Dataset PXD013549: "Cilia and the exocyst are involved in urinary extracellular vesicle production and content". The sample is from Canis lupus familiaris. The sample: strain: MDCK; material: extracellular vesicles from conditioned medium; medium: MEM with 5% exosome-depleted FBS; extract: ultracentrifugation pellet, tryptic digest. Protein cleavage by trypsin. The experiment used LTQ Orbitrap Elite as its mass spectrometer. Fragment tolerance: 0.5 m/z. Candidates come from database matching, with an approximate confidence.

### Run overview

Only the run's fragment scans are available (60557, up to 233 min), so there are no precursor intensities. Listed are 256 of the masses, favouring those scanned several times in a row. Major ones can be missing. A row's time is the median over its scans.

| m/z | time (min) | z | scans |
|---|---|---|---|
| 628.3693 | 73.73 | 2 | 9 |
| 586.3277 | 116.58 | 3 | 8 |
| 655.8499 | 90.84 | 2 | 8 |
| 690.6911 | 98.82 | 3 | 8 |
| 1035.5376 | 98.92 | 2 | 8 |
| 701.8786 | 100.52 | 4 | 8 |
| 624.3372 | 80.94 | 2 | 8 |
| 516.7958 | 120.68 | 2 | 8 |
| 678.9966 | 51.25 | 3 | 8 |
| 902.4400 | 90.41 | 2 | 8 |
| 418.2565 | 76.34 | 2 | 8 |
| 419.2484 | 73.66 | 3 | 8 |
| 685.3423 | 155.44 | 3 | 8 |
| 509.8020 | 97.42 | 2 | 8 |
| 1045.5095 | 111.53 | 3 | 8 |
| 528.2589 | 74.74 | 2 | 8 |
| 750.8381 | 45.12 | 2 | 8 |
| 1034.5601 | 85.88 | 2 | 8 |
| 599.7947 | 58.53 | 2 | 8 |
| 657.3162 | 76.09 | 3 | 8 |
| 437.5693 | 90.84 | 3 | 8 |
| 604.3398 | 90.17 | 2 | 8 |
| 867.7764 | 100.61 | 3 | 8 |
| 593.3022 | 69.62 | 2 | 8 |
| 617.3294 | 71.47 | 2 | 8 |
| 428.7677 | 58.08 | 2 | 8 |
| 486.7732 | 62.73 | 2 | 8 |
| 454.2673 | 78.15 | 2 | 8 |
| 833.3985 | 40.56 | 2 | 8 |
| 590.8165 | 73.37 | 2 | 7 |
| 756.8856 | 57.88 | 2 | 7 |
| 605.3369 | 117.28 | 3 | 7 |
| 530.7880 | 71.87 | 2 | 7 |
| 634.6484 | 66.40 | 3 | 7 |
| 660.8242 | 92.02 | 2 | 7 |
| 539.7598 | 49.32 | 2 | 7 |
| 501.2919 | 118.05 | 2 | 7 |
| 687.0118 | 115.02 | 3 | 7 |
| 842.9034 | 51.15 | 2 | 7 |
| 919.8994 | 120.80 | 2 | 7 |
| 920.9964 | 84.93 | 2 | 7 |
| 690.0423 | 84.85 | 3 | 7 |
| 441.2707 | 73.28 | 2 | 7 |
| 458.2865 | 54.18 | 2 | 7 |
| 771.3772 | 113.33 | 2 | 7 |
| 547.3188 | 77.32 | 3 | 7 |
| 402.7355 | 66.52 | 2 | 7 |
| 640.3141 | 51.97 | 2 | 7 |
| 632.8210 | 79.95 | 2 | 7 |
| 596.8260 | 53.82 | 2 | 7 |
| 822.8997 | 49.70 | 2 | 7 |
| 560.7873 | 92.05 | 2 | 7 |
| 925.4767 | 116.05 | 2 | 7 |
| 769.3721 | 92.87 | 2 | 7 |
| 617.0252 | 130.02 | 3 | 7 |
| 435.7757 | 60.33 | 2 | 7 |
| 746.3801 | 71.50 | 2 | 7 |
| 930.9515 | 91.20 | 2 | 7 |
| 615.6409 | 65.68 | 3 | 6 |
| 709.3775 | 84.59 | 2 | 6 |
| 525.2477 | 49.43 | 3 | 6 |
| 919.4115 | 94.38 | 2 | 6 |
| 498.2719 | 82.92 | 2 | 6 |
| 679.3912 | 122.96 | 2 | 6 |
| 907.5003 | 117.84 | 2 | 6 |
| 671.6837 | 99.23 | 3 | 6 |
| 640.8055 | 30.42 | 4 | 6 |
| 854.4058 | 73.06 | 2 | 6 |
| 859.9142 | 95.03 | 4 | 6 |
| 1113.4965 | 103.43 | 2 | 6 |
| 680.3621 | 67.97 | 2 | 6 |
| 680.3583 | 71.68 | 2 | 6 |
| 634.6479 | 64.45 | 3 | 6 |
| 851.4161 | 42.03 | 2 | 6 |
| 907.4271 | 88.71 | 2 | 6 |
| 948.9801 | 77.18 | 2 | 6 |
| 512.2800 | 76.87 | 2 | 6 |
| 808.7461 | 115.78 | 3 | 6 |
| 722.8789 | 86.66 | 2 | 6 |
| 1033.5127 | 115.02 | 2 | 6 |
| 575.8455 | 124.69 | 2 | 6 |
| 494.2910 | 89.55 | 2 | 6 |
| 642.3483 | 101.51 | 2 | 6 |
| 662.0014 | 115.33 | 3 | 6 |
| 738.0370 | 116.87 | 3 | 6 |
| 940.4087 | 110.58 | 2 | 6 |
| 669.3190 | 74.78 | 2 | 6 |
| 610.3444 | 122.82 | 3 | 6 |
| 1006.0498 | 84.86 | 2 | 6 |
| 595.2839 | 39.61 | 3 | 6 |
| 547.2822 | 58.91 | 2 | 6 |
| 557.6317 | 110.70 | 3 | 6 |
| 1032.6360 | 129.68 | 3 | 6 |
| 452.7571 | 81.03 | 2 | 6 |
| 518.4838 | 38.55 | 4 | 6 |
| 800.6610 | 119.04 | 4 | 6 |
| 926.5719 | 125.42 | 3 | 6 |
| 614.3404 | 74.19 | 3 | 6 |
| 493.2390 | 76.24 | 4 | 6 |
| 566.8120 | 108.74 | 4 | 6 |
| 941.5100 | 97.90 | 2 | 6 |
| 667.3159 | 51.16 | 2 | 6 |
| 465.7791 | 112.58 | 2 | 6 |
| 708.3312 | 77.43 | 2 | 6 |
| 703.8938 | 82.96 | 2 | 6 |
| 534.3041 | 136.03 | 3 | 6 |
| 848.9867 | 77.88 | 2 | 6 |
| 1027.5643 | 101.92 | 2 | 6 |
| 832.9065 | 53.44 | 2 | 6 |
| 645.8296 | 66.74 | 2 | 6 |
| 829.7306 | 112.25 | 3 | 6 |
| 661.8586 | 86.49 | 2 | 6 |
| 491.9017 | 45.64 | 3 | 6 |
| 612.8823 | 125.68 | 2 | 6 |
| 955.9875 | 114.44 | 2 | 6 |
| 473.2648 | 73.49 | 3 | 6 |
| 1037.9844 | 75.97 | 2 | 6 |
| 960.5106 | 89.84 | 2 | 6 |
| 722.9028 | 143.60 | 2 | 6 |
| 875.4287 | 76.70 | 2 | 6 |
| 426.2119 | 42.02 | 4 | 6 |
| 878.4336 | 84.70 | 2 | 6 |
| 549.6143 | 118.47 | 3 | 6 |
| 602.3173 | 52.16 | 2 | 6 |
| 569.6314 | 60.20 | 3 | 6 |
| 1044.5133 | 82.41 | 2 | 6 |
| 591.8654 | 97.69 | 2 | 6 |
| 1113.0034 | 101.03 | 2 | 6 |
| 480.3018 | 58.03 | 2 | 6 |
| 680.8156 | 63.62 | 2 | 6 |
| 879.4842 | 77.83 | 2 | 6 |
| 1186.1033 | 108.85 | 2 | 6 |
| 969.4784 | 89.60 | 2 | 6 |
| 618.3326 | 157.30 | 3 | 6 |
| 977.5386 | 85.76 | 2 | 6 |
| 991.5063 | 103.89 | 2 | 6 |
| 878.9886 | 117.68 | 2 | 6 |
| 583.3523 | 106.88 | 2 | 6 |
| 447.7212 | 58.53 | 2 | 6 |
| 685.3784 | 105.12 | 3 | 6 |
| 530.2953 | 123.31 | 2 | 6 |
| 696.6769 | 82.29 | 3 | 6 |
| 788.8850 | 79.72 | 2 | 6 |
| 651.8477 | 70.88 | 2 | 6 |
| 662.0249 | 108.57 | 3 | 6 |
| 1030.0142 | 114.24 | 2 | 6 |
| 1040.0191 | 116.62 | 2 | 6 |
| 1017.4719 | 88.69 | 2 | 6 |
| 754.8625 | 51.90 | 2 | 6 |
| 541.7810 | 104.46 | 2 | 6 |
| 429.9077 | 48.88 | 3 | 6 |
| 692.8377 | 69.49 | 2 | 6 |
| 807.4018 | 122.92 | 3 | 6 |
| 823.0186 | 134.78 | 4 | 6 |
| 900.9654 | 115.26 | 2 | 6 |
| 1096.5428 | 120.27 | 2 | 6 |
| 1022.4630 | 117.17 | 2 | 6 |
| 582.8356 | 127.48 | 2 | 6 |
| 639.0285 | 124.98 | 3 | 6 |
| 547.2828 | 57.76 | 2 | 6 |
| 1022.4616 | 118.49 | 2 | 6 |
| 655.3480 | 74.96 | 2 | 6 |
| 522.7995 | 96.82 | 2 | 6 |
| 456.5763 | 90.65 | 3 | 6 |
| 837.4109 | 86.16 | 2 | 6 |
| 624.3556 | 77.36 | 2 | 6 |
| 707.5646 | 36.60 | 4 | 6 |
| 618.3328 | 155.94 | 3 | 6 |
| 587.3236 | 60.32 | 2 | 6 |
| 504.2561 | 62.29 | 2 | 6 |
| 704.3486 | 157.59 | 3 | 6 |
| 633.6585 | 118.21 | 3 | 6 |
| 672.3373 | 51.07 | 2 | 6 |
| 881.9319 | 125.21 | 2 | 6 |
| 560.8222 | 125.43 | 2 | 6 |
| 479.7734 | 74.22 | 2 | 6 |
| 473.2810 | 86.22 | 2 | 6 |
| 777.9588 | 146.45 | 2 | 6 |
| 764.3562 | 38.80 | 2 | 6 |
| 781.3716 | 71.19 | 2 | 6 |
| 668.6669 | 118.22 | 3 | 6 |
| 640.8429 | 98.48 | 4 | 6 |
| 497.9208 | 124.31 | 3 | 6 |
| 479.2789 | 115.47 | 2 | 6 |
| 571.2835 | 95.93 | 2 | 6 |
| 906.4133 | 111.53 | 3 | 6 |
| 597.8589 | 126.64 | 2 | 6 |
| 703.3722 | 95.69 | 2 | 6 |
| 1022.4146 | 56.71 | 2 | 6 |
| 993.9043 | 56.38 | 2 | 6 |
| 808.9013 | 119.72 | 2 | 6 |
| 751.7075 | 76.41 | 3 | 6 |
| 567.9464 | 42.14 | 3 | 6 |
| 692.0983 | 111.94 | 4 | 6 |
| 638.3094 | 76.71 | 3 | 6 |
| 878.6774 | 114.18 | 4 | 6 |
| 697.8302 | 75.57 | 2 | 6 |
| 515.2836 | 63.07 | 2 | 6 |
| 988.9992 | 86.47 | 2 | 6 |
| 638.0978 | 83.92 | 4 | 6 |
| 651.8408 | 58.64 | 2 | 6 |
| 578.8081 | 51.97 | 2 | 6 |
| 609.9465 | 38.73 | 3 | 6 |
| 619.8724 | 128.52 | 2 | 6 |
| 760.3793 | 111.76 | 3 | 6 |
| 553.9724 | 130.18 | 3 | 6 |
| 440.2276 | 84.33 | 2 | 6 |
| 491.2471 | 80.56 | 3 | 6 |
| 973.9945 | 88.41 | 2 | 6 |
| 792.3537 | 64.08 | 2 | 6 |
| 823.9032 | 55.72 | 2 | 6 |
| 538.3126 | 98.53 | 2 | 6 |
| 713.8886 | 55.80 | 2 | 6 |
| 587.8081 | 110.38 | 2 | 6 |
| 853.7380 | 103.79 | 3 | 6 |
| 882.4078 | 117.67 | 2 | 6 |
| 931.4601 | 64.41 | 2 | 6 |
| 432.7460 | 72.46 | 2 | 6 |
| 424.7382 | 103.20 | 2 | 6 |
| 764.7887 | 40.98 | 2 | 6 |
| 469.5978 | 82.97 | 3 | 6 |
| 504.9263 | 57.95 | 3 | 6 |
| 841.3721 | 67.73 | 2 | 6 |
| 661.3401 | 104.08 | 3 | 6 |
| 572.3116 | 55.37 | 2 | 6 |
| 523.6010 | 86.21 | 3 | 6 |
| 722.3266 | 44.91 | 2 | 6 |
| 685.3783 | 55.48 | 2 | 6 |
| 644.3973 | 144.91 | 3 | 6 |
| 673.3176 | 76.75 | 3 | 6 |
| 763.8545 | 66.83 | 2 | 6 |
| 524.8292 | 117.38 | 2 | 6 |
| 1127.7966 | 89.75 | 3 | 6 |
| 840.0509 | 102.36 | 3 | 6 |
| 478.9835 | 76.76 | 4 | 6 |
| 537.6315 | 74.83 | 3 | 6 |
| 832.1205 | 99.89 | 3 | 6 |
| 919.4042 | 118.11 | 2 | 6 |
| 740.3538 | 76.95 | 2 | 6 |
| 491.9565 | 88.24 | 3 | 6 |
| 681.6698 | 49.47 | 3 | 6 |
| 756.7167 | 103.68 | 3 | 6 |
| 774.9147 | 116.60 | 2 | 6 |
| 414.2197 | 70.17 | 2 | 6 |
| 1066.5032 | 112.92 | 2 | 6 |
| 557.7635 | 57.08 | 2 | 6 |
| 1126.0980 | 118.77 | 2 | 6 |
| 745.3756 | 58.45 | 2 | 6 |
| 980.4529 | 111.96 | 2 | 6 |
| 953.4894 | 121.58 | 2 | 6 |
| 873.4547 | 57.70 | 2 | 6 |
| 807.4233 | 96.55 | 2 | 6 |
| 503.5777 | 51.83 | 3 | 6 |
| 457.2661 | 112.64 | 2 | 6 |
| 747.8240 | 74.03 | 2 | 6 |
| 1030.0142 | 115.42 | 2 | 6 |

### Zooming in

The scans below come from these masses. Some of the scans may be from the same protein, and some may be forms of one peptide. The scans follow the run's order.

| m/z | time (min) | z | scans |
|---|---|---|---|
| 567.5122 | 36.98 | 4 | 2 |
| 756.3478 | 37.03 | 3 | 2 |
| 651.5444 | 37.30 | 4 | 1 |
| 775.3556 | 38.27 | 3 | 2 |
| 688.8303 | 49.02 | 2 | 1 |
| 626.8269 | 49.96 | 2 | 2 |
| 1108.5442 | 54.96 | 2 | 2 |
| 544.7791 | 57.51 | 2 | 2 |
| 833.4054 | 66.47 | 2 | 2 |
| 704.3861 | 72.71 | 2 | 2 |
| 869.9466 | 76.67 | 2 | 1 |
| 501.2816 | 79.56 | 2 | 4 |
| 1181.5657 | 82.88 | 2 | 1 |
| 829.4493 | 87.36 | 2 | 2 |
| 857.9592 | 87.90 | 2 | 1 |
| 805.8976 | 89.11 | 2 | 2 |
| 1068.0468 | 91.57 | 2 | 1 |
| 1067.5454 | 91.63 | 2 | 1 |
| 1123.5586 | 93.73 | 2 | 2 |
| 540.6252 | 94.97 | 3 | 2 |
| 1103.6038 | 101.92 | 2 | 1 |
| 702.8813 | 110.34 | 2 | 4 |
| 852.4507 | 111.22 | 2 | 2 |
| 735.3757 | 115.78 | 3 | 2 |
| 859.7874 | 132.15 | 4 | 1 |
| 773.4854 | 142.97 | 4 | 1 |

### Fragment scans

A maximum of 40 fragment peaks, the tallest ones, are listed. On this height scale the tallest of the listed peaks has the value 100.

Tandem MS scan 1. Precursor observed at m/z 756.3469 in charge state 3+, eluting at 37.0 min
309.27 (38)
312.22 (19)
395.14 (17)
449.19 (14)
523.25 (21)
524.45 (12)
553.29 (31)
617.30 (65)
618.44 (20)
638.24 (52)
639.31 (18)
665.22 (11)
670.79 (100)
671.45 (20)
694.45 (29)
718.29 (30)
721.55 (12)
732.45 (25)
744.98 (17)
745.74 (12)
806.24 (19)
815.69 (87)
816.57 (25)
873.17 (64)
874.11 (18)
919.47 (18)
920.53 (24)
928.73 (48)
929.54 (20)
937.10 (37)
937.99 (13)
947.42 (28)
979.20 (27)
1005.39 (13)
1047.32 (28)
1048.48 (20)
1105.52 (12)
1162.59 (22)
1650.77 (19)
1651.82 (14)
Match: DAAHQDPALQDSASQDPAHHR - firm
Protein: TBC1 domain family member 10A (TBC1D10A, A0A8C0TG64)
Fragment assignments: 309.27 y5^2+, 312.22 y2, 395.14 b4, 449.19 y3, 523.25 b5, 553.29 y10^2+, 617.30 y5, 618.44 y5 13C, 638.24 b6, 639.31 b6 13C, 670.79 y18^3+, 694.45 y19^3+, 718.29 b7-NH3 or y20^3+, 732.45 y6, 806.24 b8, 815.69 y15^2+, 873.17 y16^2+, 919.47 b9, 937.10 y17^2+, 947.42 y8, 1005.39 y18^2+, 1047.32 b20^2+ or b10, 1105.52 y10, 1162.59 b11, 1650.77 b16, 1651.82 b16 13C

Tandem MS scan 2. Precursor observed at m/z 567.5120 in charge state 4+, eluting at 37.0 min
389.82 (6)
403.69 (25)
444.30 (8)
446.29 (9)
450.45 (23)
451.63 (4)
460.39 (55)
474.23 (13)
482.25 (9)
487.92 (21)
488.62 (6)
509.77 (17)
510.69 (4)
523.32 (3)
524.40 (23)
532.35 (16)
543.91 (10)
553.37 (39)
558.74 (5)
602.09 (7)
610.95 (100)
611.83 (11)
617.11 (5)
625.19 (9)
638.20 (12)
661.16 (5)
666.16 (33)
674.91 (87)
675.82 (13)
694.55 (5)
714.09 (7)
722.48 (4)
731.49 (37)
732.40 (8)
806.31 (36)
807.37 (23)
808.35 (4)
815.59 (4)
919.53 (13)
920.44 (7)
Same neutral mass as scan 1, in a different charge state and at about the same time. Shared peaks include scan 1's b5, b6, b8, b9, y10^2+, y15^2+ and y19^3+.
Match: DAAHQDPALQDSASQDPAHHR - firm
Protein: TBC1 domain family member 10A (TBC1D10A, A0A8C0TG64)
Fragment assignments: 403.69 b8^2+, 450.45 y12^3+, 460.39 b9^2+, 474.23 y8^2+, 487.92 y13^3+, 509.77 y9^2+, 523.32 b5, 524.40 b10^2+, 553.37 y10^2+, 610.95 y11^2+, 625.19 b12^2+ or y17^3+, 638.20 b6, 674.91 y12^2+, 694.55 y19^3+, 722.48 y13-H2O^2+, 731.49 y13^2+, 806.31 b8, 807.37 b8 13C, 815.59 y15^2+, 919.53 b9, 920.44 b9 13C

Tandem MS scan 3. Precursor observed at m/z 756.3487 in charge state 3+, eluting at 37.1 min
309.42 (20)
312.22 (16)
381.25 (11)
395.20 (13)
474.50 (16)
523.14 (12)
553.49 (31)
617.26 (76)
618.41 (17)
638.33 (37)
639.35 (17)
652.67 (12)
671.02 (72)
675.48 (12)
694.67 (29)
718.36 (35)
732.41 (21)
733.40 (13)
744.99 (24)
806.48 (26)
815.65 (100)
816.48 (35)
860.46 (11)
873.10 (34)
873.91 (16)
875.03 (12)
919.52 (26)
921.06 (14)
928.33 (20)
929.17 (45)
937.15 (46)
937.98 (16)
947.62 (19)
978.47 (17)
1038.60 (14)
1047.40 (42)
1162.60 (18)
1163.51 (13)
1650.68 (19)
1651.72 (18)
The same neutral mass as scan 2, in a different charge state and at about the same time. Recurring here: that scan's b5, b6, b8, b9, y8^2+, y10^2+, y15^2+ and y19^3+.
Match: DAAHQDPALQDSASQDPAHHR - firm
Protein: TBC1 domain family member 10A (TBC1D10A, A0A8C0TG64)
Fragment assignments: 309.42 y5^2+, 312.22 y2, 395.20 b4, 474.50 y8^2+, 523.14 b5, 553.49 y10^2+, 617.26 y5, 618.41 y5 13C, 638.33 b6, 639.35 b6 13C, 652.67 b19^3+ or b13-NH3^2+, 671.02 y18^3+, 694.67 y19^3+, 718.36 y20^3+ or b7-NH3, 732.41 y6, 733.40 y6 13C, 806.48 b8, 815.65 y15^2+, 860.46 y7, 873.10 y16^2+, 919.52 b9, 937.15 y17^2+, 947.62 y8, 978.47 b19^2+, 1047.40 b20^2+ or b10, 1162.60 b11, 1163.51 b11 13C, 1650.68 b16, 1651.72 b16 13C

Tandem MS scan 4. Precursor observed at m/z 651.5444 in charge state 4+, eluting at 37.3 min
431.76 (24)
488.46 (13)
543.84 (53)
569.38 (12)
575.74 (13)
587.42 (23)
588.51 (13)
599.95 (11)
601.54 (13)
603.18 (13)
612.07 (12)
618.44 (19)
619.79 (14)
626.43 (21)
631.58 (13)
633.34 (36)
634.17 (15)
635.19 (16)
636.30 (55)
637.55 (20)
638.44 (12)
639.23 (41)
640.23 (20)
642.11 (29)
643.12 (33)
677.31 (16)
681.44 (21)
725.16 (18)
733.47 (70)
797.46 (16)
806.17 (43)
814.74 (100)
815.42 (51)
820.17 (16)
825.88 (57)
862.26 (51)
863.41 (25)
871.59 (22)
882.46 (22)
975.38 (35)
Match: KC[Carbamidomethyl]C[Carbamidomethyl]IN[Deamidated]GQIYGDHRDASQNNHSK - good
Protein: Phospholipid-transporting ATPase (ATP8B1, A0A8C0RZS9)
Fragment assignments: 431.76 b7^2+, 488.46 b8^2+, 543.84 y14^3+, 626.43 b16^3+, 643.12 y17^3+, 677.31 b5, 681.44 y18^3+, 733.47 y13^2+, 814.74 y14^2+, 825.88 y21^3+, 862.26 b7, 863.41 b7 13C, 871.59 y15^2+, 975.38 b8

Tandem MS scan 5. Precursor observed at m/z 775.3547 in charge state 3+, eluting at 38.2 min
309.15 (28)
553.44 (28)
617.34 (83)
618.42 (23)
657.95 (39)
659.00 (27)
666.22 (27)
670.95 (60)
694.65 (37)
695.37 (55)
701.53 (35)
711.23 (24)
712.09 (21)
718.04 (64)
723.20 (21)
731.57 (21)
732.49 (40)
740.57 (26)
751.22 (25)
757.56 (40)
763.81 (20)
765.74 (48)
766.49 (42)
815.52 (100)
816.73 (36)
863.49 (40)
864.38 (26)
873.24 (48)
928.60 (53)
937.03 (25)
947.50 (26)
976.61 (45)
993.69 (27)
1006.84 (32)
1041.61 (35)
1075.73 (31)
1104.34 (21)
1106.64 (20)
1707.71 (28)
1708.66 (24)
Match: [Carbamidomethyl]-DAAHQDPALQDSASQDPAHHR - tentative; or DAAH[Carbamidomethyl]QDPALQDSASQDPAHHR - speculative; or D[Carbamidomethyl]AAHQDPALQDSASQDPAHHR - speculative
The doubt is over which residue is modified.
Protein: TBC1 domain family member 10A (TBC1D10A, A0A8C0TG64), if the peptide is right
Fragment assignments, assuming the first: 309.15 y5^2+, 617.34 y5, 618.42 y5 13C, 670.95 y18^3+, 694.65 y19^3+, 695.37 b6, 731.57 y13^2+, 732.49 y6, 815.52 y15^2+, 863.49 b8, 864.38 b8 13C, 873.24 y16^2+, 937.03 y17^2+, 947.50 y8, 976.61 b9, 1006.84 b19^2+, 1075.73 b20^2+, 1707.71 b16, 1708.66 b16 13C

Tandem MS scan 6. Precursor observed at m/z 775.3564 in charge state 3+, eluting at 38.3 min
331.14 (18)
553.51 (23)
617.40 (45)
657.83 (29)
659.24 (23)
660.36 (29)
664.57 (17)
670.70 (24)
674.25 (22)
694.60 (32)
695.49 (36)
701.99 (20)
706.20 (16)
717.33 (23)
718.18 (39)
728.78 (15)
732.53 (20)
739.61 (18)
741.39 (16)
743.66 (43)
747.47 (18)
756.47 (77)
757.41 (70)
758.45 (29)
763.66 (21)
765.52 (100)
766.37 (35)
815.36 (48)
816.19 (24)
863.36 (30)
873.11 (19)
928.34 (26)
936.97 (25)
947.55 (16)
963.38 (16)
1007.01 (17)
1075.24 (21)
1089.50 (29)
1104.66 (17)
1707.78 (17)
Match: [Carbamidomethyl]-DAAHQDPALQDSASQDPAHHR - tentative; or DAAH[Carbamidomethyl]QDPALQDSASQDPAHHR - speculative; or D[Carbamidomethyl]AAHQDPALQDSASQDPAHHR - speculative
The doubt is over which residue is modified.
Protein: TBC1 domain family member 10A (TBC1D10A, A0A8C0TG64), if the peptide is right
Fragment assignments, assuming the first: 553.51 y10^2+, 617.40 y5, 670.70 y18^3+, 694.60 y19^3+, 695.49 b6, 718.18 y20^3+, 732.53 y6, 815.36 y15^2+, 863.36 b8, 873.11 y16^2+, 936.97 y17^2+, 947.55 y8, 1007.01 b19^2+, 1104.66 b10, 1707.78 b16

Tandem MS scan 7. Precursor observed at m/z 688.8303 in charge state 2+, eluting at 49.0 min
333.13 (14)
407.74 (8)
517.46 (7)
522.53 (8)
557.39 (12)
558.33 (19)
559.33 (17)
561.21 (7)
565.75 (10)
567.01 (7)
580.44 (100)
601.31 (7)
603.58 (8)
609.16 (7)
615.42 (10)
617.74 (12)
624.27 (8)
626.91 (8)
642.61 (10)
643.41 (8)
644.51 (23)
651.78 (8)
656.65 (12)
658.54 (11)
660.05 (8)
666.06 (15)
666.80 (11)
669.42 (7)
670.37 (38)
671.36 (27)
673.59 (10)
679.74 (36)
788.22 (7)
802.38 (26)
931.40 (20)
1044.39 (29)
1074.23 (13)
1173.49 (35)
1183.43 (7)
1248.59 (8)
Match: [Carbamidomethyl]-C[Carbamidomethyl]DLEDERVVGK - tentative; or C[Carbamidomethyl]D[Carbamidomethyl]LEDERVVGK - speculative
The doubt is over which residue is modified.
Protein: small monomeric GTPase (RAP1A, A0A8C0YYH2), if the peptide is right
Fragment assignments, assuming the first: 333.13 b2, 558.33 y5, 580.44 y10^2+, 669.42 y6-H2O, 670.37 y6-NH3, 679.74 p-H2O^2+, 802.38 y7, 931.40 y8, 1044.39 y9, 1173.49 b9

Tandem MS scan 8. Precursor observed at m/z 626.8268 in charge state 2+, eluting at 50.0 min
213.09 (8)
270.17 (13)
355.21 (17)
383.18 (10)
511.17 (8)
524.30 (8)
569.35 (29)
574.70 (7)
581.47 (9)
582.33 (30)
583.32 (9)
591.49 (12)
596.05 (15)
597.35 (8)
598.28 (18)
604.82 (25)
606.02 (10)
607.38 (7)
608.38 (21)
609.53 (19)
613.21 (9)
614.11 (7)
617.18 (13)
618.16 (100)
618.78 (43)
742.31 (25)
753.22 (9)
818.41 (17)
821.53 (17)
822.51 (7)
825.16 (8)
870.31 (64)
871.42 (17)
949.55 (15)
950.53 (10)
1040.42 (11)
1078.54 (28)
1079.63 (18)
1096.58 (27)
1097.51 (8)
Match: RFGYTPVQER - firm
Protein: Pantetheinase (VNN1, Q9TSX8)
Fragment assignments: 524.30 b4, 597.35 a5, 607.38 b5-H2O, 608.38 b5-NH3, 618.16 p-H2O^2+, 618.78 p-NH3^2+, 821.53 b7, 822.51 b7 13C, 949.55 y8 or b8, 1078.54 b9, 1079.63 b9 13C, 1096.58 y9, 1097.51 y9 13C

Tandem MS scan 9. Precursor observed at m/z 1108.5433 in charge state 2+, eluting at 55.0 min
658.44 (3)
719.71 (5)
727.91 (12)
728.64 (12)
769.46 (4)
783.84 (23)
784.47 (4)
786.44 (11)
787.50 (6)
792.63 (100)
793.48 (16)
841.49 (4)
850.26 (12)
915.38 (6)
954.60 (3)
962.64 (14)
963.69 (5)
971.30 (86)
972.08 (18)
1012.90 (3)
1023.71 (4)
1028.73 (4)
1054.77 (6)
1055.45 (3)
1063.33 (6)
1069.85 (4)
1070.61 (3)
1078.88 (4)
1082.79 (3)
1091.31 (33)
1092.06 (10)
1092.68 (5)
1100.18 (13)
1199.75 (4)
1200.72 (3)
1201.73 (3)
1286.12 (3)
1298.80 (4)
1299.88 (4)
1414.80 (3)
Match: C[Carbamidomethyl]DLEDERVVGKEQGQNLAR - firm
Protein: small monomeric GTPase (RAP1A, A0A8C0YYH2)
Fragment assignments: 658.44 y6, 727.91 y13^2+, 769.46 y7-NH3, 786.44 y7, 787.50 y7 13C, 792.63 y14^2+, 850.26 y15^2+, 915.38 y8, 971.30 y17^2+, 1028.73 y18^2+, 1199.75 y11, 1200.72 y11 13C, 1298.80 y12, 1299.88 y12 13C

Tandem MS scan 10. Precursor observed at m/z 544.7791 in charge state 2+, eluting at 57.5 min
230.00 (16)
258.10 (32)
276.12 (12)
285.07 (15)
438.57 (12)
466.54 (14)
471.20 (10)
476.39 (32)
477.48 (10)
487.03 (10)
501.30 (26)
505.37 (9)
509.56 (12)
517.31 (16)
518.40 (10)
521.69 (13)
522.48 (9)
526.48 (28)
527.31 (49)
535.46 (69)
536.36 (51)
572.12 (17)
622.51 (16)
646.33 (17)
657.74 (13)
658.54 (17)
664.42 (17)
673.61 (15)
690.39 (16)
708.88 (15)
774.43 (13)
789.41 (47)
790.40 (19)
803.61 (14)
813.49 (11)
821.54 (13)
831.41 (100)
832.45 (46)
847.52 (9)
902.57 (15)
Match: AWGQEQLTR - firm
Protein: Bone marrow stromal antigen 2 (bst2-1, A0A7R6PQ54)
Fragment assignments: 258.10 b2, 276.12 y2, 517.31 y4, 535.46 p-H2O^2+, 572.12 b5, 646.33 y5, 774.43 y6, 813.49 b7 or y7-H2O, 831.41 y7, 832.45 y7 13C

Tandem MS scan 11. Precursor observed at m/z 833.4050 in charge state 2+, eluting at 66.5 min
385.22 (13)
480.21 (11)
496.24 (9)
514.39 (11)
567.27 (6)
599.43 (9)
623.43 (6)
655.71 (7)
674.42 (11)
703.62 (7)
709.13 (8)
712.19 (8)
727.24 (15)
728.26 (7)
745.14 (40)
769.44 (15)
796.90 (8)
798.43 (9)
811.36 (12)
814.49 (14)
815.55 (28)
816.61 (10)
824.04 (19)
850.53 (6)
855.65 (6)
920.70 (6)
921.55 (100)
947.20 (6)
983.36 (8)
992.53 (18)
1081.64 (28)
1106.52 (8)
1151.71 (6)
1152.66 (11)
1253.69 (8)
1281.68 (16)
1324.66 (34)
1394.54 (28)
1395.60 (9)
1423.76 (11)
Match: GAAAAGDAC[Carbamidomethyl]PPQDVLPR - firm
Protein: TBC1 domain family member 10A (TBC1D10A, A0A8C0TG64)
Fragment assignments: 385.22 y3, 496.24 b7-H2O, 514.39 b7, 567.27 b8-H2O, 599.43 y5, 727.24 y6 or b9-H2O, 745.14 b9, 769.44 y15^2+, 921.55 y8, 1081.64 y9, 1152.66 y10, 1281.68 b14, 1324.66 y12, 1394.54 b15

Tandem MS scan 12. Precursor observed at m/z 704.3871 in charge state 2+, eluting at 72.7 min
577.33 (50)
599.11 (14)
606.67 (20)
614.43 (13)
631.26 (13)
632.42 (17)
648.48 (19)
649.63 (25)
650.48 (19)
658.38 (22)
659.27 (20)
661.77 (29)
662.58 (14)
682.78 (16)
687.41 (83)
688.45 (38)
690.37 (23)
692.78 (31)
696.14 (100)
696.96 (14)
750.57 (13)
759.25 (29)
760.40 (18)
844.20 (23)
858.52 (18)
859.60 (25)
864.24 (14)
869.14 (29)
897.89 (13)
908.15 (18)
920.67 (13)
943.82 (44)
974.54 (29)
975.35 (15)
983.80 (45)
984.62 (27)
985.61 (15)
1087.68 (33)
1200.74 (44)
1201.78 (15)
Match: HALLDVTPSAVER - good
Protein: Tight junction protein ZO-3 (TJP3, O62683)
Fragment assignments: 631.26 b6-H2O, 658.38 y6, 750.57 b7, 759.25 y7, 760.40 y7 13C, 858.52 y8

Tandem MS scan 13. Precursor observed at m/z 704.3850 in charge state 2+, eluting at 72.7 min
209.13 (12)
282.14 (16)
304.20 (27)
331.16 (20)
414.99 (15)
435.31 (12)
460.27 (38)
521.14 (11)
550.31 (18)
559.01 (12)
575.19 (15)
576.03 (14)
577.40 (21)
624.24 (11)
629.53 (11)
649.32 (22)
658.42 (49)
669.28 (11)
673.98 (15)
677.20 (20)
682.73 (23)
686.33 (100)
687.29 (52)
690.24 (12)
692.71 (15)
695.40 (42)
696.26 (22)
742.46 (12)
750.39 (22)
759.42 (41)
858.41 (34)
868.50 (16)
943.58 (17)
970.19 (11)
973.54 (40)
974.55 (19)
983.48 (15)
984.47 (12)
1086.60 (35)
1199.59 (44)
The same precursor as scan 12 and at about the same time. Shared peaks include scan 12's b7, y6, y7 and y8.
Match: HALLDVTPSAVER - firm
Protein: Tight junction protein ZO-3 (TJP3, O62683)
Fragment assignments: 209.13 b2, 304.20 y2 or b3-H2O, 435.31 b4, 550.31 b5, 649.32 b6, 658.42 y6, 695.40 p-H2O^2+, 742.46 y7-NH3, 750.39 b7, 759.42 y7, 858.41 y8, 973.54 y9, 974.55 y9 13C, 1086.60 y10, 1199.59 y11

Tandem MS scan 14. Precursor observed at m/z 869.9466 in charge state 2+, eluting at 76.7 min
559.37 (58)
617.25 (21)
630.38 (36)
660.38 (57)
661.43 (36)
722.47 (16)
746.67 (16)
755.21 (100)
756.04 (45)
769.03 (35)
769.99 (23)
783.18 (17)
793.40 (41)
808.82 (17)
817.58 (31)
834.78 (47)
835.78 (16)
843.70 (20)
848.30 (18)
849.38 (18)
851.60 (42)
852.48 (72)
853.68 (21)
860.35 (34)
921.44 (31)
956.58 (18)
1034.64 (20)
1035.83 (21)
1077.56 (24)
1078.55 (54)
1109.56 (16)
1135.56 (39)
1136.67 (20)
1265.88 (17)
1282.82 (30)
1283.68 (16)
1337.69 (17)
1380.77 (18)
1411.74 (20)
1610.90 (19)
Match: KAQEFTLQYGVDRPS - firm
Protein: E2 ubiquitin-conjugating enzyme (UBE2L6, A0A8P0T0M8)
Fragment assignments: 630.38 y6, 769.03 b13^2+, 793.40 y7, 817.58 b14^2+, 921.44 y8, 1034.64 y9, 1109.56 b9, 1135.56 y10, 1136.67 y10 13C, 1282.82 y11, 1283.68 y11 13C, 1380.77 b12, 1411.74 y12, 1610.90 y14

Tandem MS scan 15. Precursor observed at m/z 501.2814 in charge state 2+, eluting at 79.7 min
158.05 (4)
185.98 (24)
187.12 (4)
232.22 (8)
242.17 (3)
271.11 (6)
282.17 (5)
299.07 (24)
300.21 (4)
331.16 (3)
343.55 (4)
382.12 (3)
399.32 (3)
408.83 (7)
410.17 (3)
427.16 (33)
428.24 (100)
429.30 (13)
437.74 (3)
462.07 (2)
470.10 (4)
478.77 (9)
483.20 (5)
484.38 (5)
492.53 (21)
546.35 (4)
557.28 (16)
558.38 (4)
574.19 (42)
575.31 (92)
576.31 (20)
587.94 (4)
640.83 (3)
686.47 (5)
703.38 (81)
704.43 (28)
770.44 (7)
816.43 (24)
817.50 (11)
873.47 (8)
Match: [Acetyl]-AAKNFPGVR - tentative; or [Acetyl]-AANKFPGVR - speculative
Two adjacent residues could be the other way round.
Protein: non-specific serine/threonine protein kinase (A0A8C0TTJ5), if the peptide is right
Fragment assignments, assuming the first: 158.05 y1-NH3, 331.16 y3, 427.16 b4, 428.24 y4, 429.30 y4 13C, 492.53 p-H2O^2+, 546.35 a5, 557.28 b5-NH3, 574.19 b5, 575.31 y5, 576.31 y5 13C

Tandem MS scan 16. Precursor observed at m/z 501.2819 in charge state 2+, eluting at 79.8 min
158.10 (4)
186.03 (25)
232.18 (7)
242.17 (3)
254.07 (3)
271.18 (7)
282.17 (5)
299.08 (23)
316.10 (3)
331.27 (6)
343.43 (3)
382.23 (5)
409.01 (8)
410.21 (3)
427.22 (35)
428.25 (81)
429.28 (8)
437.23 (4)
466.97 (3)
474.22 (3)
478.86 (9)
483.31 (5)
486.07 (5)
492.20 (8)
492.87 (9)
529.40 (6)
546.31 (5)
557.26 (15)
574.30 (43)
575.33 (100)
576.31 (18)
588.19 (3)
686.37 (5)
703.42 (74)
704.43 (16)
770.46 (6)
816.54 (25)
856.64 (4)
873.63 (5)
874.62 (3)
Match: [Acetyl]-AAKNFPGVR - tentative; or [Acetyl]-AANKFPGVR - speculative
Two adjacent residues could be the other way round.
Protein: non-specific serine/threonine protein kinase (A0A8C0TTJ5), if the peptide is right
Fragment assignments, assuming the first: 158.10 y1-NH3, 331.27 y3, 427.22 b4, 428.25 y4, 429.28 y4 13C, 492.20 p-H2O^2+, 546.31 a5, 557.26 b5-NH3, 574.30 b5, 575.33 y5, 576.31 y5 13C

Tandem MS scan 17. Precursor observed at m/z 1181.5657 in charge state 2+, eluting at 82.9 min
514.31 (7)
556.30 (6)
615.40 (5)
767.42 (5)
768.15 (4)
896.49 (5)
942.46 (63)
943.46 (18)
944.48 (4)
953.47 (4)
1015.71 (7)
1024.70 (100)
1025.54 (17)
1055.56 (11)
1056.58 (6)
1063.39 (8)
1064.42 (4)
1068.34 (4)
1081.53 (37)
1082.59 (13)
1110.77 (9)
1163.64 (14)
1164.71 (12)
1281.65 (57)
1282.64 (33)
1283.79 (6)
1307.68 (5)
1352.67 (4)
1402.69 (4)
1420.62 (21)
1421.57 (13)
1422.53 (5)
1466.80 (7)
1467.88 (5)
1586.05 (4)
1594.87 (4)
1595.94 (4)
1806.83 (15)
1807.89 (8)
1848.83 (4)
Match: AAGDPGSPDQGGAPELPTETPIER - firm
Protein: A-kinase anchor protein 2 C-terminal domain-containing protein (A0A8C0P1H9)
Fragment assignments: 514.31 y4, 556.30 b7, 615.40 y5, 896.49 b10, 942.46 y8, 943.46 y8 13C, 953.47 b11, 1015.71 y20-H2O^2+, 1024.70 y20^2+, 1055.56 y9, 1056.58 y9 13C, 1063.39 b13-H2O, 1081.53 b13, 1082.59 b13 13C, 1110.77 y22^2+, 1281.65 y11, 1282.64 y11 13C, 1307.68 b15, 1352.67 y12, 1402.69 b16-H2O, 1420.62 b16, 1421.57 b16 13C, 1466.80 y14, 1467.88 y14 13C, 1594.87 y15, 1595.94 y15 13C, 1806.83 y17, 1807.89 y17 13C, 1848.83 b20

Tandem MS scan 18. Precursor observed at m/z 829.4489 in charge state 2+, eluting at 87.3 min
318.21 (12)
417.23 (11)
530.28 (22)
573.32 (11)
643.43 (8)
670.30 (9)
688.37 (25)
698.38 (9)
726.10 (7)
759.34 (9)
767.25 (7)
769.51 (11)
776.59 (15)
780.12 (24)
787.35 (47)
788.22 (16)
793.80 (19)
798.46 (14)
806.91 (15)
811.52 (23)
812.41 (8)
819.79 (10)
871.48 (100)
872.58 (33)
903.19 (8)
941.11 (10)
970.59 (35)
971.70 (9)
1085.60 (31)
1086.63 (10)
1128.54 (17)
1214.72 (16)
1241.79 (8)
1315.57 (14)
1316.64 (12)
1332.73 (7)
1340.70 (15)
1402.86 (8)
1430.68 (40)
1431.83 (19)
Match: VKDTEDVPMILVGNK - firm
Protein: small monomeric GTPase (RAP1A, A0A8C0YYH2)
Fragment assignments: 318.21 y3, 417.23 y4, 530.28 y5, 573.32 b5, 643.43 y6, 670.30 b6-H2O, 688.37 b6, 759.34 a7, 780.12 y14^2+, 787.35 b7, 788.22 b7 13C, 871.48 y8, 872.58 y8 13C, 970.59 y9, 971.70 y9 13C, 1085.60 y10, 1086.63 y10 13C, 1128.54 b10, 1214.72 y11, 1241.79 b11, 1315.57 y12, 1316.64 y12 13C, 1340.70 b12, 1430.68 y13, 1431.83 y13 13C

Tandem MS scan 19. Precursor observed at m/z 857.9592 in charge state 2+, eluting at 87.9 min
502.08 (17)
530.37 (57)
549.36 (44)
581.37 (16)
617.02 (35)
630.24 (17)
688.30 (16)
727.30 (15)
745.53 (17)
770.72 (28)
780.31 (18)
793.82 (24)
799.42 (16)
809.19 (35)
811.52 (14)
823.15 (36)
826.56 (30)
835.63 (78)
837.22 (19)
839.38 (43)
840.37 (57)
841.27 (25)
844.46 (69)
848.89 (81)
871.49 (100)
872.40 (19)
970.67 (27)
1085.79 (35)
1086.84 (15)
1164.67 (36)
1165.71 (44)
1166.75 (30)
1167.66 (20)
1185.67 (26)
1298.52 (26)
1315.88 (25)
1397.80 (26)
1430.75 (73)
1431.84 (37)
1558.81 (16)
Compared with scan 18, the neutral mass is about 57.02 Da heavier. Shared peaks include that scan's y5, y8, y9, y10, y12, y13 and y14^2+. Shifted by that mass: that scan's b5 to 630.24, b6 to 745.53, b7 to 844.46, b10 to 1185.67, b12 to 1397.80.
Match: [Carbamidomethyl]-VKDTEDVPMILVGNK - good
Protein: small monomeric GTPase (RAP1A, A0A8C0YYH2)
Fragment assignments: 530.37 y5, 630.24 b5, 727.30 b6-H2O, 745.53 b6, 780.31 y14^2+, 826.56 b7-H2O, 844.46 b7, 848.89 p-H2O^2+, 871.49 y8, 872.40 y8 13C, 970.67 y9, 1085.79 y10, 1086.84 y10 13C, 1185.67 b10, 1315.88 y12, 1397.80 b12, 1430.75 y13, 1431.84 y13 13C, 1558.81 y14

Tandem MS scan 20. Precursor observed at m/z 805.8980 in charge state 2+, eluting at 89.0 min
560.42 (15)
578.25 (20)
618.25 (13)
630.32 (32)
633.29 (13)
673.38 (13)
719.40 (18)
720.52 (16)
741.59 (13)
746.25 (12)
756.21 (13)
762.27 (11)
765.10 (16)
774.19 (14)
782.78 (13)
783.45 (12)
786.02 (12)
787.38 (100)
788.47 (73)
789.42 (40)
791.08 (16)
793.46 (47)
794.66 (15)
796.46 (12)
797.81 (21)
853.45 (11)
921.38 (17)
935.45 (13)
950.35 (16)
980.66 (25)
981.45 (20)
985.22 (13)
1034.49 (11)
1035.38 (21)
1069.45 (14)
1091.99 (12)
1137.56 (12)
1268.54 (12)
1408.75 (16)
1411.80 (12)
Compared with scan 14, this peptide measures about 128.10 Da lighter. Shared peaks include that scan's y6, y7, y8, y9 and y12.
Match: AQEFTLQYGVDRPS - firm
Protein: E2 ubiquitin-conjugating enzyme (UBE2L6, A0A8P0T0M8)
Fragment assignments: 630.32 y6, 673.38 b6-NH3, 793.46 y7, 794.66 y7 13C, 921.38 y8, 1034.49 y9, 1137.56 b10, 1408.75 b12, 1411.80 y12

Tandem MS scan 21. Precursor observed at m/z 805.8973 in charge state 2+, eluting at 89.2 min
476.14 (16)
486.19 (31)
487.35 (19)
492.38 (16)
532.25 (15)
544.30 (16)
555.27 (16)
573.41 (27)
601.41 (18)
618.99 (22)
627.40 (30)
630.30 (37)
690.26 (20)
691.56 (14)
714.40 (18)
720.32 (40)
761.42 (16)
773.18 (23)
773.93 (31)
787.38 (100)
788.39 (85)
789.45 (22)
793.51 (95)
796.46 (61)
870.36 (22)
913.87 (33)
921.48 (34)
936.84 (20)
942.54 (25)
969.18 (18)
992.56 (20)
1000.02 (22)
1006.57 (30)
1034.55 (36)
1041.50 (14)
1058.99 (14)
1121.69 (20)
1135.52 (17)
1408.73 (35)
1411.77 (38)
The same precursor as scan 20 and at about the same time. Shared peaks include scan 20's b12, y6, y7, y8, y9 and y12.
Match: AQEFTLQYGVDRPS - firm
Protein: E2 ubiquitin-conjugating enzyme (UBE2L6, A0A8P0T0M8)
Fragment assignments: 476.14 b4, 555.27 y5-H2O, 573.41 y5, 630.30 y6, 690.26 b6, 761.42 y13-H2O^2+, 793.51 y7, 796.46 p-H2O^2+, 921.48 y8, 1034.55 y9, 1135.52 y10, 1408.73 b12, 1411.77 y12

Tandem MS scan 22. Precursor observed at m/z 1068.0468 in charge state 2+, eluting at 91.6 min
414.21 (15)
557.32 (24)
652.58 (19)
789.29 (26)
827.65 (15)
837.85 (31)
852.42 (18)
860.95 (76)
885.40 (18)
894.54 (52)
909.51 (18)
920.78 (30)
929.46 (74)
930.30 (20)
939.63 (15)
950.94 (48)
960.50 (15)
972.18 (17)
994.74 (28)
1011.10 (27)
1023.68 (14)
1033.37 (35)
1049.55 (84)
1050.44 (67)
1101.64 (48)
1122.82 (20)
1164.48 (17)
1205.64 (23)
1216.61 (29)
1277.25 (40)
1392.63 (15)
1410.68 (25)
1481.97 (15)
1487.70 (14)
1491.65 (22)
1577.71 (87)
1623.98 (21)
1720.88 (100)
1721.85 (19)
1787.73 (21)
Match: IYHPNVGHDGDVC[Carbamidomethyl]LPIISK as its M+1 isotope - firm
Protein: E2 ubiquitin-conjugating enzyme (UBE2L6, A0A8P0T0M8)
Fragment assignments: 414.21 b3, 557.32 y5, 789.29 b14^2+, 837.85 b15^2+, 860.95 y16^2+, 894.54 b16^2+, 929.46 y8, 930.30 y8 13C, 950.94 b17^2+, 994.74 b18^2+, 1011.10 y18^2+, 1033.37 b9, 1101.64 y10, 1205.64 b11, 1216.61 y11, 1392.63 y13-H2O, 1410.68 y13, 1491.65 y14-H2O, 1577.71 b14, 1623.98 y15, 1720.88 y16, 1721.85 y16 13C, 1787.73 b16

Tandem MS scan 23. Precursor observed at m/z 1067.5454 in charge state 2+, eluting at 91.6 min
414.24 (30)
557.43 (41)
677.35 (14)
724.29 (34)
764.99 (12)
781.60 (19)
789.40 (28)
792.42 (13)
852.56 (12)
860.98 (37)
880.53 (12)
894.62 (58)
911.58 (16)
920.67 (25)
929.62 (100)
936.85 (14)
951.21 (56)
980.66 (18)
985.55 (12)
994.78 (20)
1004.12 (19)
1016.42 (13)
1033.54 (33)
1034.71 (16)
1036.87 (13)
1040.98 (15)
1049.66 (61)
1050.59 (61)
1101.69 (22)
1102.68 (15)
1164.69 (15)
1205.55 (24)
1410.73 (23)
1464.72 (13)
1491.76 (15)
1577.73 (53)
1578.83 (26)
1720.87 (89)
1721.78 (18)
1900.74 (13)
Match: IYHPNVGHDGDVC[Carbamidomethyl]LPIISK - firm
Protein: E2 ubiquitin-conjugating enzyme (UBE2L6, A0A8P0T0M8)
Fragment assignments: 414.24 b3, 557.43 y5, 677.35 y12^2+, 724.29 b6, 781.60 b7, 789.40 b14^2+, 860.98 y16^2+, 894.62 b16^2+, 911.58 y8-H2O, 920.67 y17-H2O^2+, 929.62 y8, 951.21 b17^2+, 994.78 b18^2+, 1016.42 b9-NH3, 1033.54 b9, 1034.71 b9 13C, 1101.69 y10, 1102.68 y10 13C, 1205.55 b11, 1410.73 y13, 1464.72 b13, 1491.76 y14-H2O, 1577.73 b14, 1578.83 b14 13C, 1720.87 y16, 1721.78 y16 13C

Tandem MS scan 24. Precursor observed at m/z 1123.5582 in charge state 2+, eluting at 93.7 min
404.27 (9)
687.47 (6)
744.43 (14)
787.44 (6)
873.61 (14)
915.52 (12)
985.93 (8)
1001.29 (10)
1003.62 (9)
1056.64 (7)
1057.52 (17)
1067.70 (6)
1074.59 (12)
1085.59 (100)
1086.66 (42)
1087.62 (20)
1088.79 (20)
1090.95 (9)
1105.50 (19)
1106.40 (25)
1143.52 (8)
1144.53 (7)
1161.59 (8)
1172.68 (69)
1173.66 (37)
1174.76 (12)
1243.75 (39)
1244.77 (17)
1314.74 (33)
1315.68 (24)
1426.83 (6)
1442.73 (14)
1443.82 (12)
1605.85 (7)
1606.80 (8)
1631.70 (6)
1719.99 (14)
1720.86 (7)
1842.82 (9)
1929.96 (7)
Match: IDGQLNYQAASPDEGALVSAAR - firm
Protein: Phospholipid-transporting ATPase (ATP8B1, A0A8C0RZS9)
Fragment assignments: 404.27 y4, 687.47 y7, 744.43 y8, 787.44 b7-NH3, 873.61 y9, 915.52 b8-NH3, 1003.62 b9, 1056.64 b10-H2O, 1057.52 b10-NH3, 1067.70 y11-H2O, 1074.59 b10, 1085.59 y11, 1086.66 y11 13C, 1143.52 b11-H2O, 1161.59 b11, 1172.68 y12, 1173.66 y12 13C, 1243.75 y13, 1244.77 y13 13C, 1314.74 y14, 1315.68 y14 13C, 1442.73 y15, 1443.82 y15 13C, 1605.85 y16, 1606.80 y16 13C, 1719.99 y17, 1720.86 y17 13C, 1842.82 b18, 1929.96 b19

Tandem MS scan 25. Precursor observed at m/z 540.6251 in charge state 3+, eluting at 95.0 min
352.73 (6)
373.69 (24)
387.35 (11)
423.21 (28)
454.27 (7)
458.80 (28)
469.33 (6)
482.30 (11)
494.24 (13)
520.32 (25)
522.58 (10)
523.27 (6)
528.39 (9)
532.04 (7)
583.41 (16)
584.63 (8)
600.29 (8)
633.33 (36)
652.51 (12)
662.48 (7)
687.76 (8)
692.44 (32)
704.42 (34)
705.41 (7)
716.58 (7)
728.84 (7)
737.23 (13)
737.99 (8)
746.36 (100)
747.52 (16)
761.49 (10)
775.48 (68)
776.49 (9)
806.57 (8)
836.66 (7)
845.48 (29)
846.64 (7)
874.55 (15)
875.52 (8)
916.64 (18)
Match: RDTFIAAVYEHAVK - firm
Protein: Pantetheinase (VNN1, Q9TSX8)
Fragment assignments: 352.73 b6^2+, 423.21 y7^2+, 454.27 y4, 458.80 y8^2+, 494.24 y9^2+, 520.32 b4, 583.41 y5, 633.33 b5, 652.51 b11^2+, 687.76 b12^2+, 704.42 b6, 705.41 b6 13C, 746.36 y6, 747.52 y6 13C, 775.48 b7, 776.49 b7 13C, 845.48 y7, 846.64 y7 13C, 874.55 b8, 875.52 b8 13C, 916.64 y8

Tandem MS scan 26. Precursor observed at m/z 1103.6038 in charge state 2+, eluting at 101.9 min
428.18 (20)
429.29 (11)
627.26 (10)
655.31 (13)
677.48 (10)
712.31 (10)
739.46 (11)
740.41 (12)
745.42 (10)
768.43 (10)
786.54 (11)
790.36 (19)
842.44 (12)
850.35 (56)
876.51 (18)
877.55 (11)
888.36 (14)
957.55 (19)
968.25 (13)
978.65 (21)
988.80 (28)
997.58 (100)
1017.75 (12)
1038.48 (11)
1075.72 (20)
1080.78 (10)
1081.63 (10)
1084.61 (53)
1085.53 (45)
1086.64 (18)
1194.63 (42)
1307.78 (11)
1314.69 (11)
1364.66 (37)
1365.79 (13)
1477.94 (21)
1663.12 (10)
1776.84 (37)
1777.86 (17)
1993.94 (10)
Match: VLPAYNALGLSEKPSSQIYR - good
Protein: 2'-5' oligoadenylate synthase (OAS2, A0A8C0RU81)
Fragment assignments: 712.31 b7-NH3, 739.46 y13^2+, 842.44 b8, 850.35 y7, 978.65 y8, 997.58 y18^2+, 1081.63 b11-H2O, 1194.63 y10, 1307.78 y11, 1364.66 y12, 1365.79 y12 13C, 1477.94 y13, 1663.12 y15, 1993.94 y18

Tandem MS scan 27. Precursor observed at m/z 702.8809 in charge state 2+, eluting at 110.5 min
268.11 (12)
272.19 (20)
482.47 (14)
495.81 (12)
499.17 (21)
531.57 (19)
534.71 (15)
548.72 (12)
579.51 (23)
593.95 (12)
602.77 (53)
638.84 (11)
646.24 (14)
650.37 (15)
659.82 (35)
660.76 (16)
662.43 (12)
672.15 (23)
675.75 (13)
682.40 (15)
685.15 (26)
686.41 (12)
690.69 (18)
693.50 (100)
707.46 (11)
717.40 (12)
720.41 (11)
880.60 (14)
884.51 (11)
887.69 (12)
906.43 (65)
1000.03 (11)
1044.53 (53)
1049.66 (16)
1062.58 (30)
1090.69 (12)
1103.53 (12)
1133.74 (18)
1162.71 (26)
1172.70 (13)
Match: TNVAIFSELSAPR - firm
Protein: G protein-coupled receptor class C group 5 member A (GPRC5A, A0A8C0RLU4)
Fragment assignments: 272.19 y2, 499.17 b5, 646.24 b6, 672.15 y6, 693.50 p-H2O^2+, 906.43 y8, 1044.53 b10-H2O, 1062.58 b10, 1090.69 y10, 1133.74 b11, 1172.70 y11-NH3

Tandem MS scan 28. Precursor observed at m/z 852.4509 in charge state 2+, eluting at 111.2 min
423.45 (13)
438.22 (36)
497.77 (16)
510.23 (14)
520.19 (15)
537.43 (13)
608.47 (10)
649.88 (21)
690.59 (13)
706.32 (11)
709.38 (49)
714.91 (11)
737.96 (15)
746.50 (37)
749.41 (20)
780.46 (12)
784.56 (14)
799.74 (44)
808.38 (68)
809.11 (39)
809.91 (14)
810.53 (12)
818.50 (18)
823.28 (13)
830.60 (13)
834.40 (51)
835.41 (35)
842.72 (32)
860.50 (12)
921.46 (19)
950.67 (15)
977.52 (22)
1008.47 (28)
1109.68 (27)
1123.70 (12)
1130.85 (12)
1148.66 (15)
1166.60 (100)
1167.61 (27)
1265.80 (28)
Match: TSSYVGTSIVTAVGFSK - firm
Protein: Claudin-2 (CLDN2, Q95KM6)
Fragment assignments: 438.22 y4, 510.23 a5, 520.19 b5-H2O or y5-NH3, 537.43 y5, 608.47 y6, 709.38 y7, 714.91 y14^2+, 808.38 y8, 921.46 y9, 977.52 b10-H2O, 1008.47 y10, 1109.68 y11, 1148.66 y12-H2O, 1166.60 y12, 1265.80 y13

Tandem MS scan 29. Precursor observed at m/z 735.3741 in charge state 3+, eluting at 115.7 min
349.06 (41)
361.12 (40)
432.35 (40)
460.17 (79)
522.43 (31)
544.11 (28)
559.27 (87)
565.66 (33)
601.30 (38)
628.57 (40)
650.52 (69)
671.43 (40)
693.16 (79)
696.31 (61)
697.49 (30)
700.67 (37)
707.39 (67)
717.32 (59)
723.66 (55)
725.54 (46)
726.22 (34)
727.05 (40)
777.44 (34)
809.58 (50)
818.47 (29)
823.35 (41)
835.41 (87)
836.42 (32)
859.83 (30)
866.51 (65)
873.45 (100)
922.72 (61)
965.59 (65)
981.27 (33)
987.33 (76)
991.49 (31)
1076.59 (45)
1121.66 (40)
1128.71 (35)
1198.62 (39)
Match: RTDEVYALGAFDGLHVVEGR - firm
Protein: Pantetheinase (VNN1, Q9TSX8)
Fragment assignments: 361.12 y3, 460.17 y4, 559.27 y5, 601.30 b5, 696.31 y6, 697.49 y6 13C, 809.58 y7, 818.47 b7-NH3, 823.35 b15^2+, 835.41 b7, 836.42 b7 13C, 866.51 y8, 922.72 b17^2+, 1076.59 b10, 1128.71 y10

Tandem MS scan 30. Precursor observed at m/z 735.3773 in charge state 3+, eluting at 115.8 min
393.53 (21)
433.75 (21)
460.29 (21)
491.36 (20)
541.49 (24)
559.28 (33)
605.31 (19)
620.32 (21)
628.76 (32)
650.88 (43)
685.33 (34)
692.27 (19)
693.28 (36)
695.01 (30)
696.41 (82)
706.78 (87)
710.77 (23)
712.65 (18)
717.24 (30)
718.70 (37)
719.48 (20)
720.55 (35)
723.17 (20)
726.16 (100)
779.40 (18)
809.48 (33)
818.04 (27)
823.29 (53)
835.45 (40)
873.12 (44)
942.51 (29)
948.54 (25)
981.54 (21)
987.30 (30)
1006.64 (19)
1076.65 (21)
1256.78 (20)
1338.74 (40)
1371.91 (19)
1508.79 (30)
The same precursor as scan 29 and at about the same time. Shared peaks include that scan's b7, b10, b15^2+, y4, y5, y6 and y7.
Match: RTDEVYALGAFDGLHVVEGR - firm
Protein: Pantetheinase (VNN1, Q9TSX8)
Fragment assignments: 433.75 y8^2+, 460.29 y4, 491.36 y9^2+, 559.28 y5, 628.76 y12^2+, 685.33 y13^2+, 696.41 y6, 809.48 y7, 823.29 b15^2+, 835.45 b7, 873.12 b16^2+, 948.54 b8, 981.54 y9, 987.30 b18^2+, 1006.64 b19-H2O^2+, 1076.65 b10, 1256.78 y12, 1338.74 b12, 1508.79 b14

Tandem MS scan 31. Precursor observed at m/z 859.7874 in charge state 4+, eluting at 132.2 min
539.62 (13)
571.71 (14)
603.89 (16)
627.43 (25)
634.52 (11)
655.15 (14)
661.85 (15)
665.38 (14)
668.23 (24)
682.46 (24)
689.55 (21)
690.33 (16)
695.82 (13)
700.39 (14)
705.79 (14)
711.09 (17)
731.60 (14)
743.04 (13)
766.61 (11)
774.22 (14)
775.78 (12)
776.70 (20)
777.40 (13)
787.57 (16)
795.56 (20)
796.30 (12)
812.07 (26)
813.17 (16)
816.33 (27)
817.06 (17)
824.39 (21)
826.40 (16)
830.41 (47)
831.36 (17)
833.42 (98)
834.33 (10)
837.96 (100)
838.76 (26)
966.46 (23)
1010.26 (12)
Match: no peptide assigned

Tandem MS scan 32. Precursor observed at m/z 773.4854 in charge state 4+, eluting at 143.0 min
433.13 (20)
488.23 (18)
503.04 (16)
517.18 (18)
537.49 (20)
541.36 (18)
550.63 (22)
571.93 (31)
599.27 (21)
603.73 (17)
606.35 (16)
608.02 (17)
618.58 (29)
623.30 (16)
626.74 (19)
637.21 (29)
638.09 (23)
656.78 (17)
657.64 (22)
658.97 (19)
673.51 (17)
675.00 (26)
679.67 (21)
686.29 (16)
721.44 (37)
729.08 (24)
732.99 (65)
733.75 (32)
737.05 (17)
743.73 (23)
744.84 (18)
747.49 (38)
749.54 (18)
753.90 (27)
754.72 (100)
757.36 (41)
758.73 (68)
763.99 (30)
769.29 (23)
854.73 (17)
Match: none found

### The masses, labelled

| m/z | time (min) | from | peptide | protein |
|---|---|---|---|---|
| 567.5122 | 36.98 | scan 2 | DAAHQDPALQDSASQDPAHHR | TBC1D10A |
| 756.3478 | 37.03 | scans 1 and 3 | DAAHQDPALQDSASQDPAHHR | TBC1D10A |
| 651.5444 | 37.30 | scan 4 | KC[Carbamidomethyl]C[Carbamidomethyl]IN[Deamidated]GQIYGDHRDASQNNHSK | ATP8B1 |
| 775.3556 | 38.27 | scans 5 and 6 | [Carbamidomethyl]-DAAHQDPALQDSASQDPAHHR (only a guess) | TBC1D10A, if the peptide is right |
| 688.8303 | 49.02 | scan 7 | [Carbamidomethyl]-C[Carbamidomethyl]DLEDERVVGK (uncertain) | RAP1A, if the peptide is right |
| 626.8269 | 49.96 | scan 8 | RFGYTPVQER | VNN1 |
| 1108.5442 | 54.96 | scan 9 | C[Carbamidomethyl]DLEDERVVGKEQGQNLAR | RAP1A |
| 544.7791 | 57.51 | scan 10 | AWGQEQLTR | bst2-1 |
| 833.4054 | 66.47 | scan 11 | GAAAAGDAC[Carbamidomethyl]PPQDVLPR | TBC1D10A |
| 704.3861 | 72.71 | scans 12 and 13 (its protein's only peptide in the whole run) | HALLDVTPSAVER | TJP3 (rests on one peptide) |
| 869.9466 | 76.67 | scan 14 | KAQEFTLQYGVDRPS | UBE2L6 |
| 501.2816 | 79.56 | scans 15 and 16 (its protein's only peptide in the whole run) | [Acetyl]-AAKNFPGVR (uncertain) | non-specific serine/threonine protein kinase (A0A8C0TTJ5), if the peptide is right (rests on one peptide) |
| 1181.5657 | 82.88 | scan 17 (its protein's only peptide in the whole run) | AAGDPGSPDQGGAPELPTETPIER | A-kinase anchor protein 2 C-terminal domain-containing protein (A0A8C0P1H9) (rests on one peptide) |
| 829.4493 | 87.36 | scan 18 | VKDTEDVPMILVGNK | RAP1A |
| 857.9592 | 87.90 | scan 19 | [Carbamidomethyl]-VKDTEDVPMILVGNK | RAP1A |
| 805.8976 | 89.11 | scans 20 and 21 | AQEFTLQYGVDRPS | UBE2L6 |
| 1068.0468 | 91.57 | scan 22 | IYHPNVGHDGDVC[Carbamidomethyl]LPIISK as its M+1 isotope | UBE2L6 |
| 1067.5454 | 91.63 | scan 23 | IYHPNVGHDGDVC[Carbamidomethyl]LPIISK | UBE2L6 |
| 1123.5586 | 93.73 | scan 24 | IDGQLNYQAASPDEGALVSAAR | ATP8B1 |
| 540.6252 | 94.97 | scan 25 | RDTFIAAVYEHAVK | VNN1 |
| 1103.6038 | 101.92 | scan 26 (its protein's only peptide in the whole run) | VLPAYNALGLSEKPSSQIYR | OAS2 (rests on one peptide) |
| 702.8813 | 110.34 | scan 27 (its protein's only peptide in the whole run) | TNVAIFSELSAPR | GPRC5A (rests on one peptide) |
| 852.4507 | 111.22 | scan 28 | TSSYVGTSIVTAVGFSK | CLDN2 |
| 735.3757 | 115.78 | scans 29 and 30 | RTDEVYALGAFDGLHVVEGR | VNN1 |
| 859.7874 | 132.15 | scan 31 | no label | - |
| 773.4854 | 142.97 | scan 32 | no label | - |

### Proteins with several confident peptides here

- Scans 1, 2, 3 and 11: 2 peptides of TBC1 domain family member 10A (TBC1D10A, A0A8C0TG64). These scans cover residues 495-532 of its 555 residues. Scans 5 and 6 may belong here too.
- Scans 4 and 24: 2 peptides of Phospholipid-transporting ATPase (ATP8B1, A0A8C0RZS9). These scans cover residues 485-506 and 559-580 of its 1267 residues.
- Scans 8, 25, 29 and 30: 3 peptides of Pantetheinase (VNN1, Q9TSX8). These scans cover residues 23-36, 115-124 and 374-393 of its 514 residues.
- Scans 9, 18 and 19: 2 peptides of small monomeric GTPase (RAP1A, A0A8C0YYH2). These scans cover residues 103-136 of its 184 residues. Scan 7 may belong here too.
- Scans 14, 20, 21, 22 and 23: 3 peptides of E2 ubiquitin-conjugating enzyme (UBE2L6, A0A8P0T0M8). These scans cover residues 93-111 and 158-172 of its 172 residues.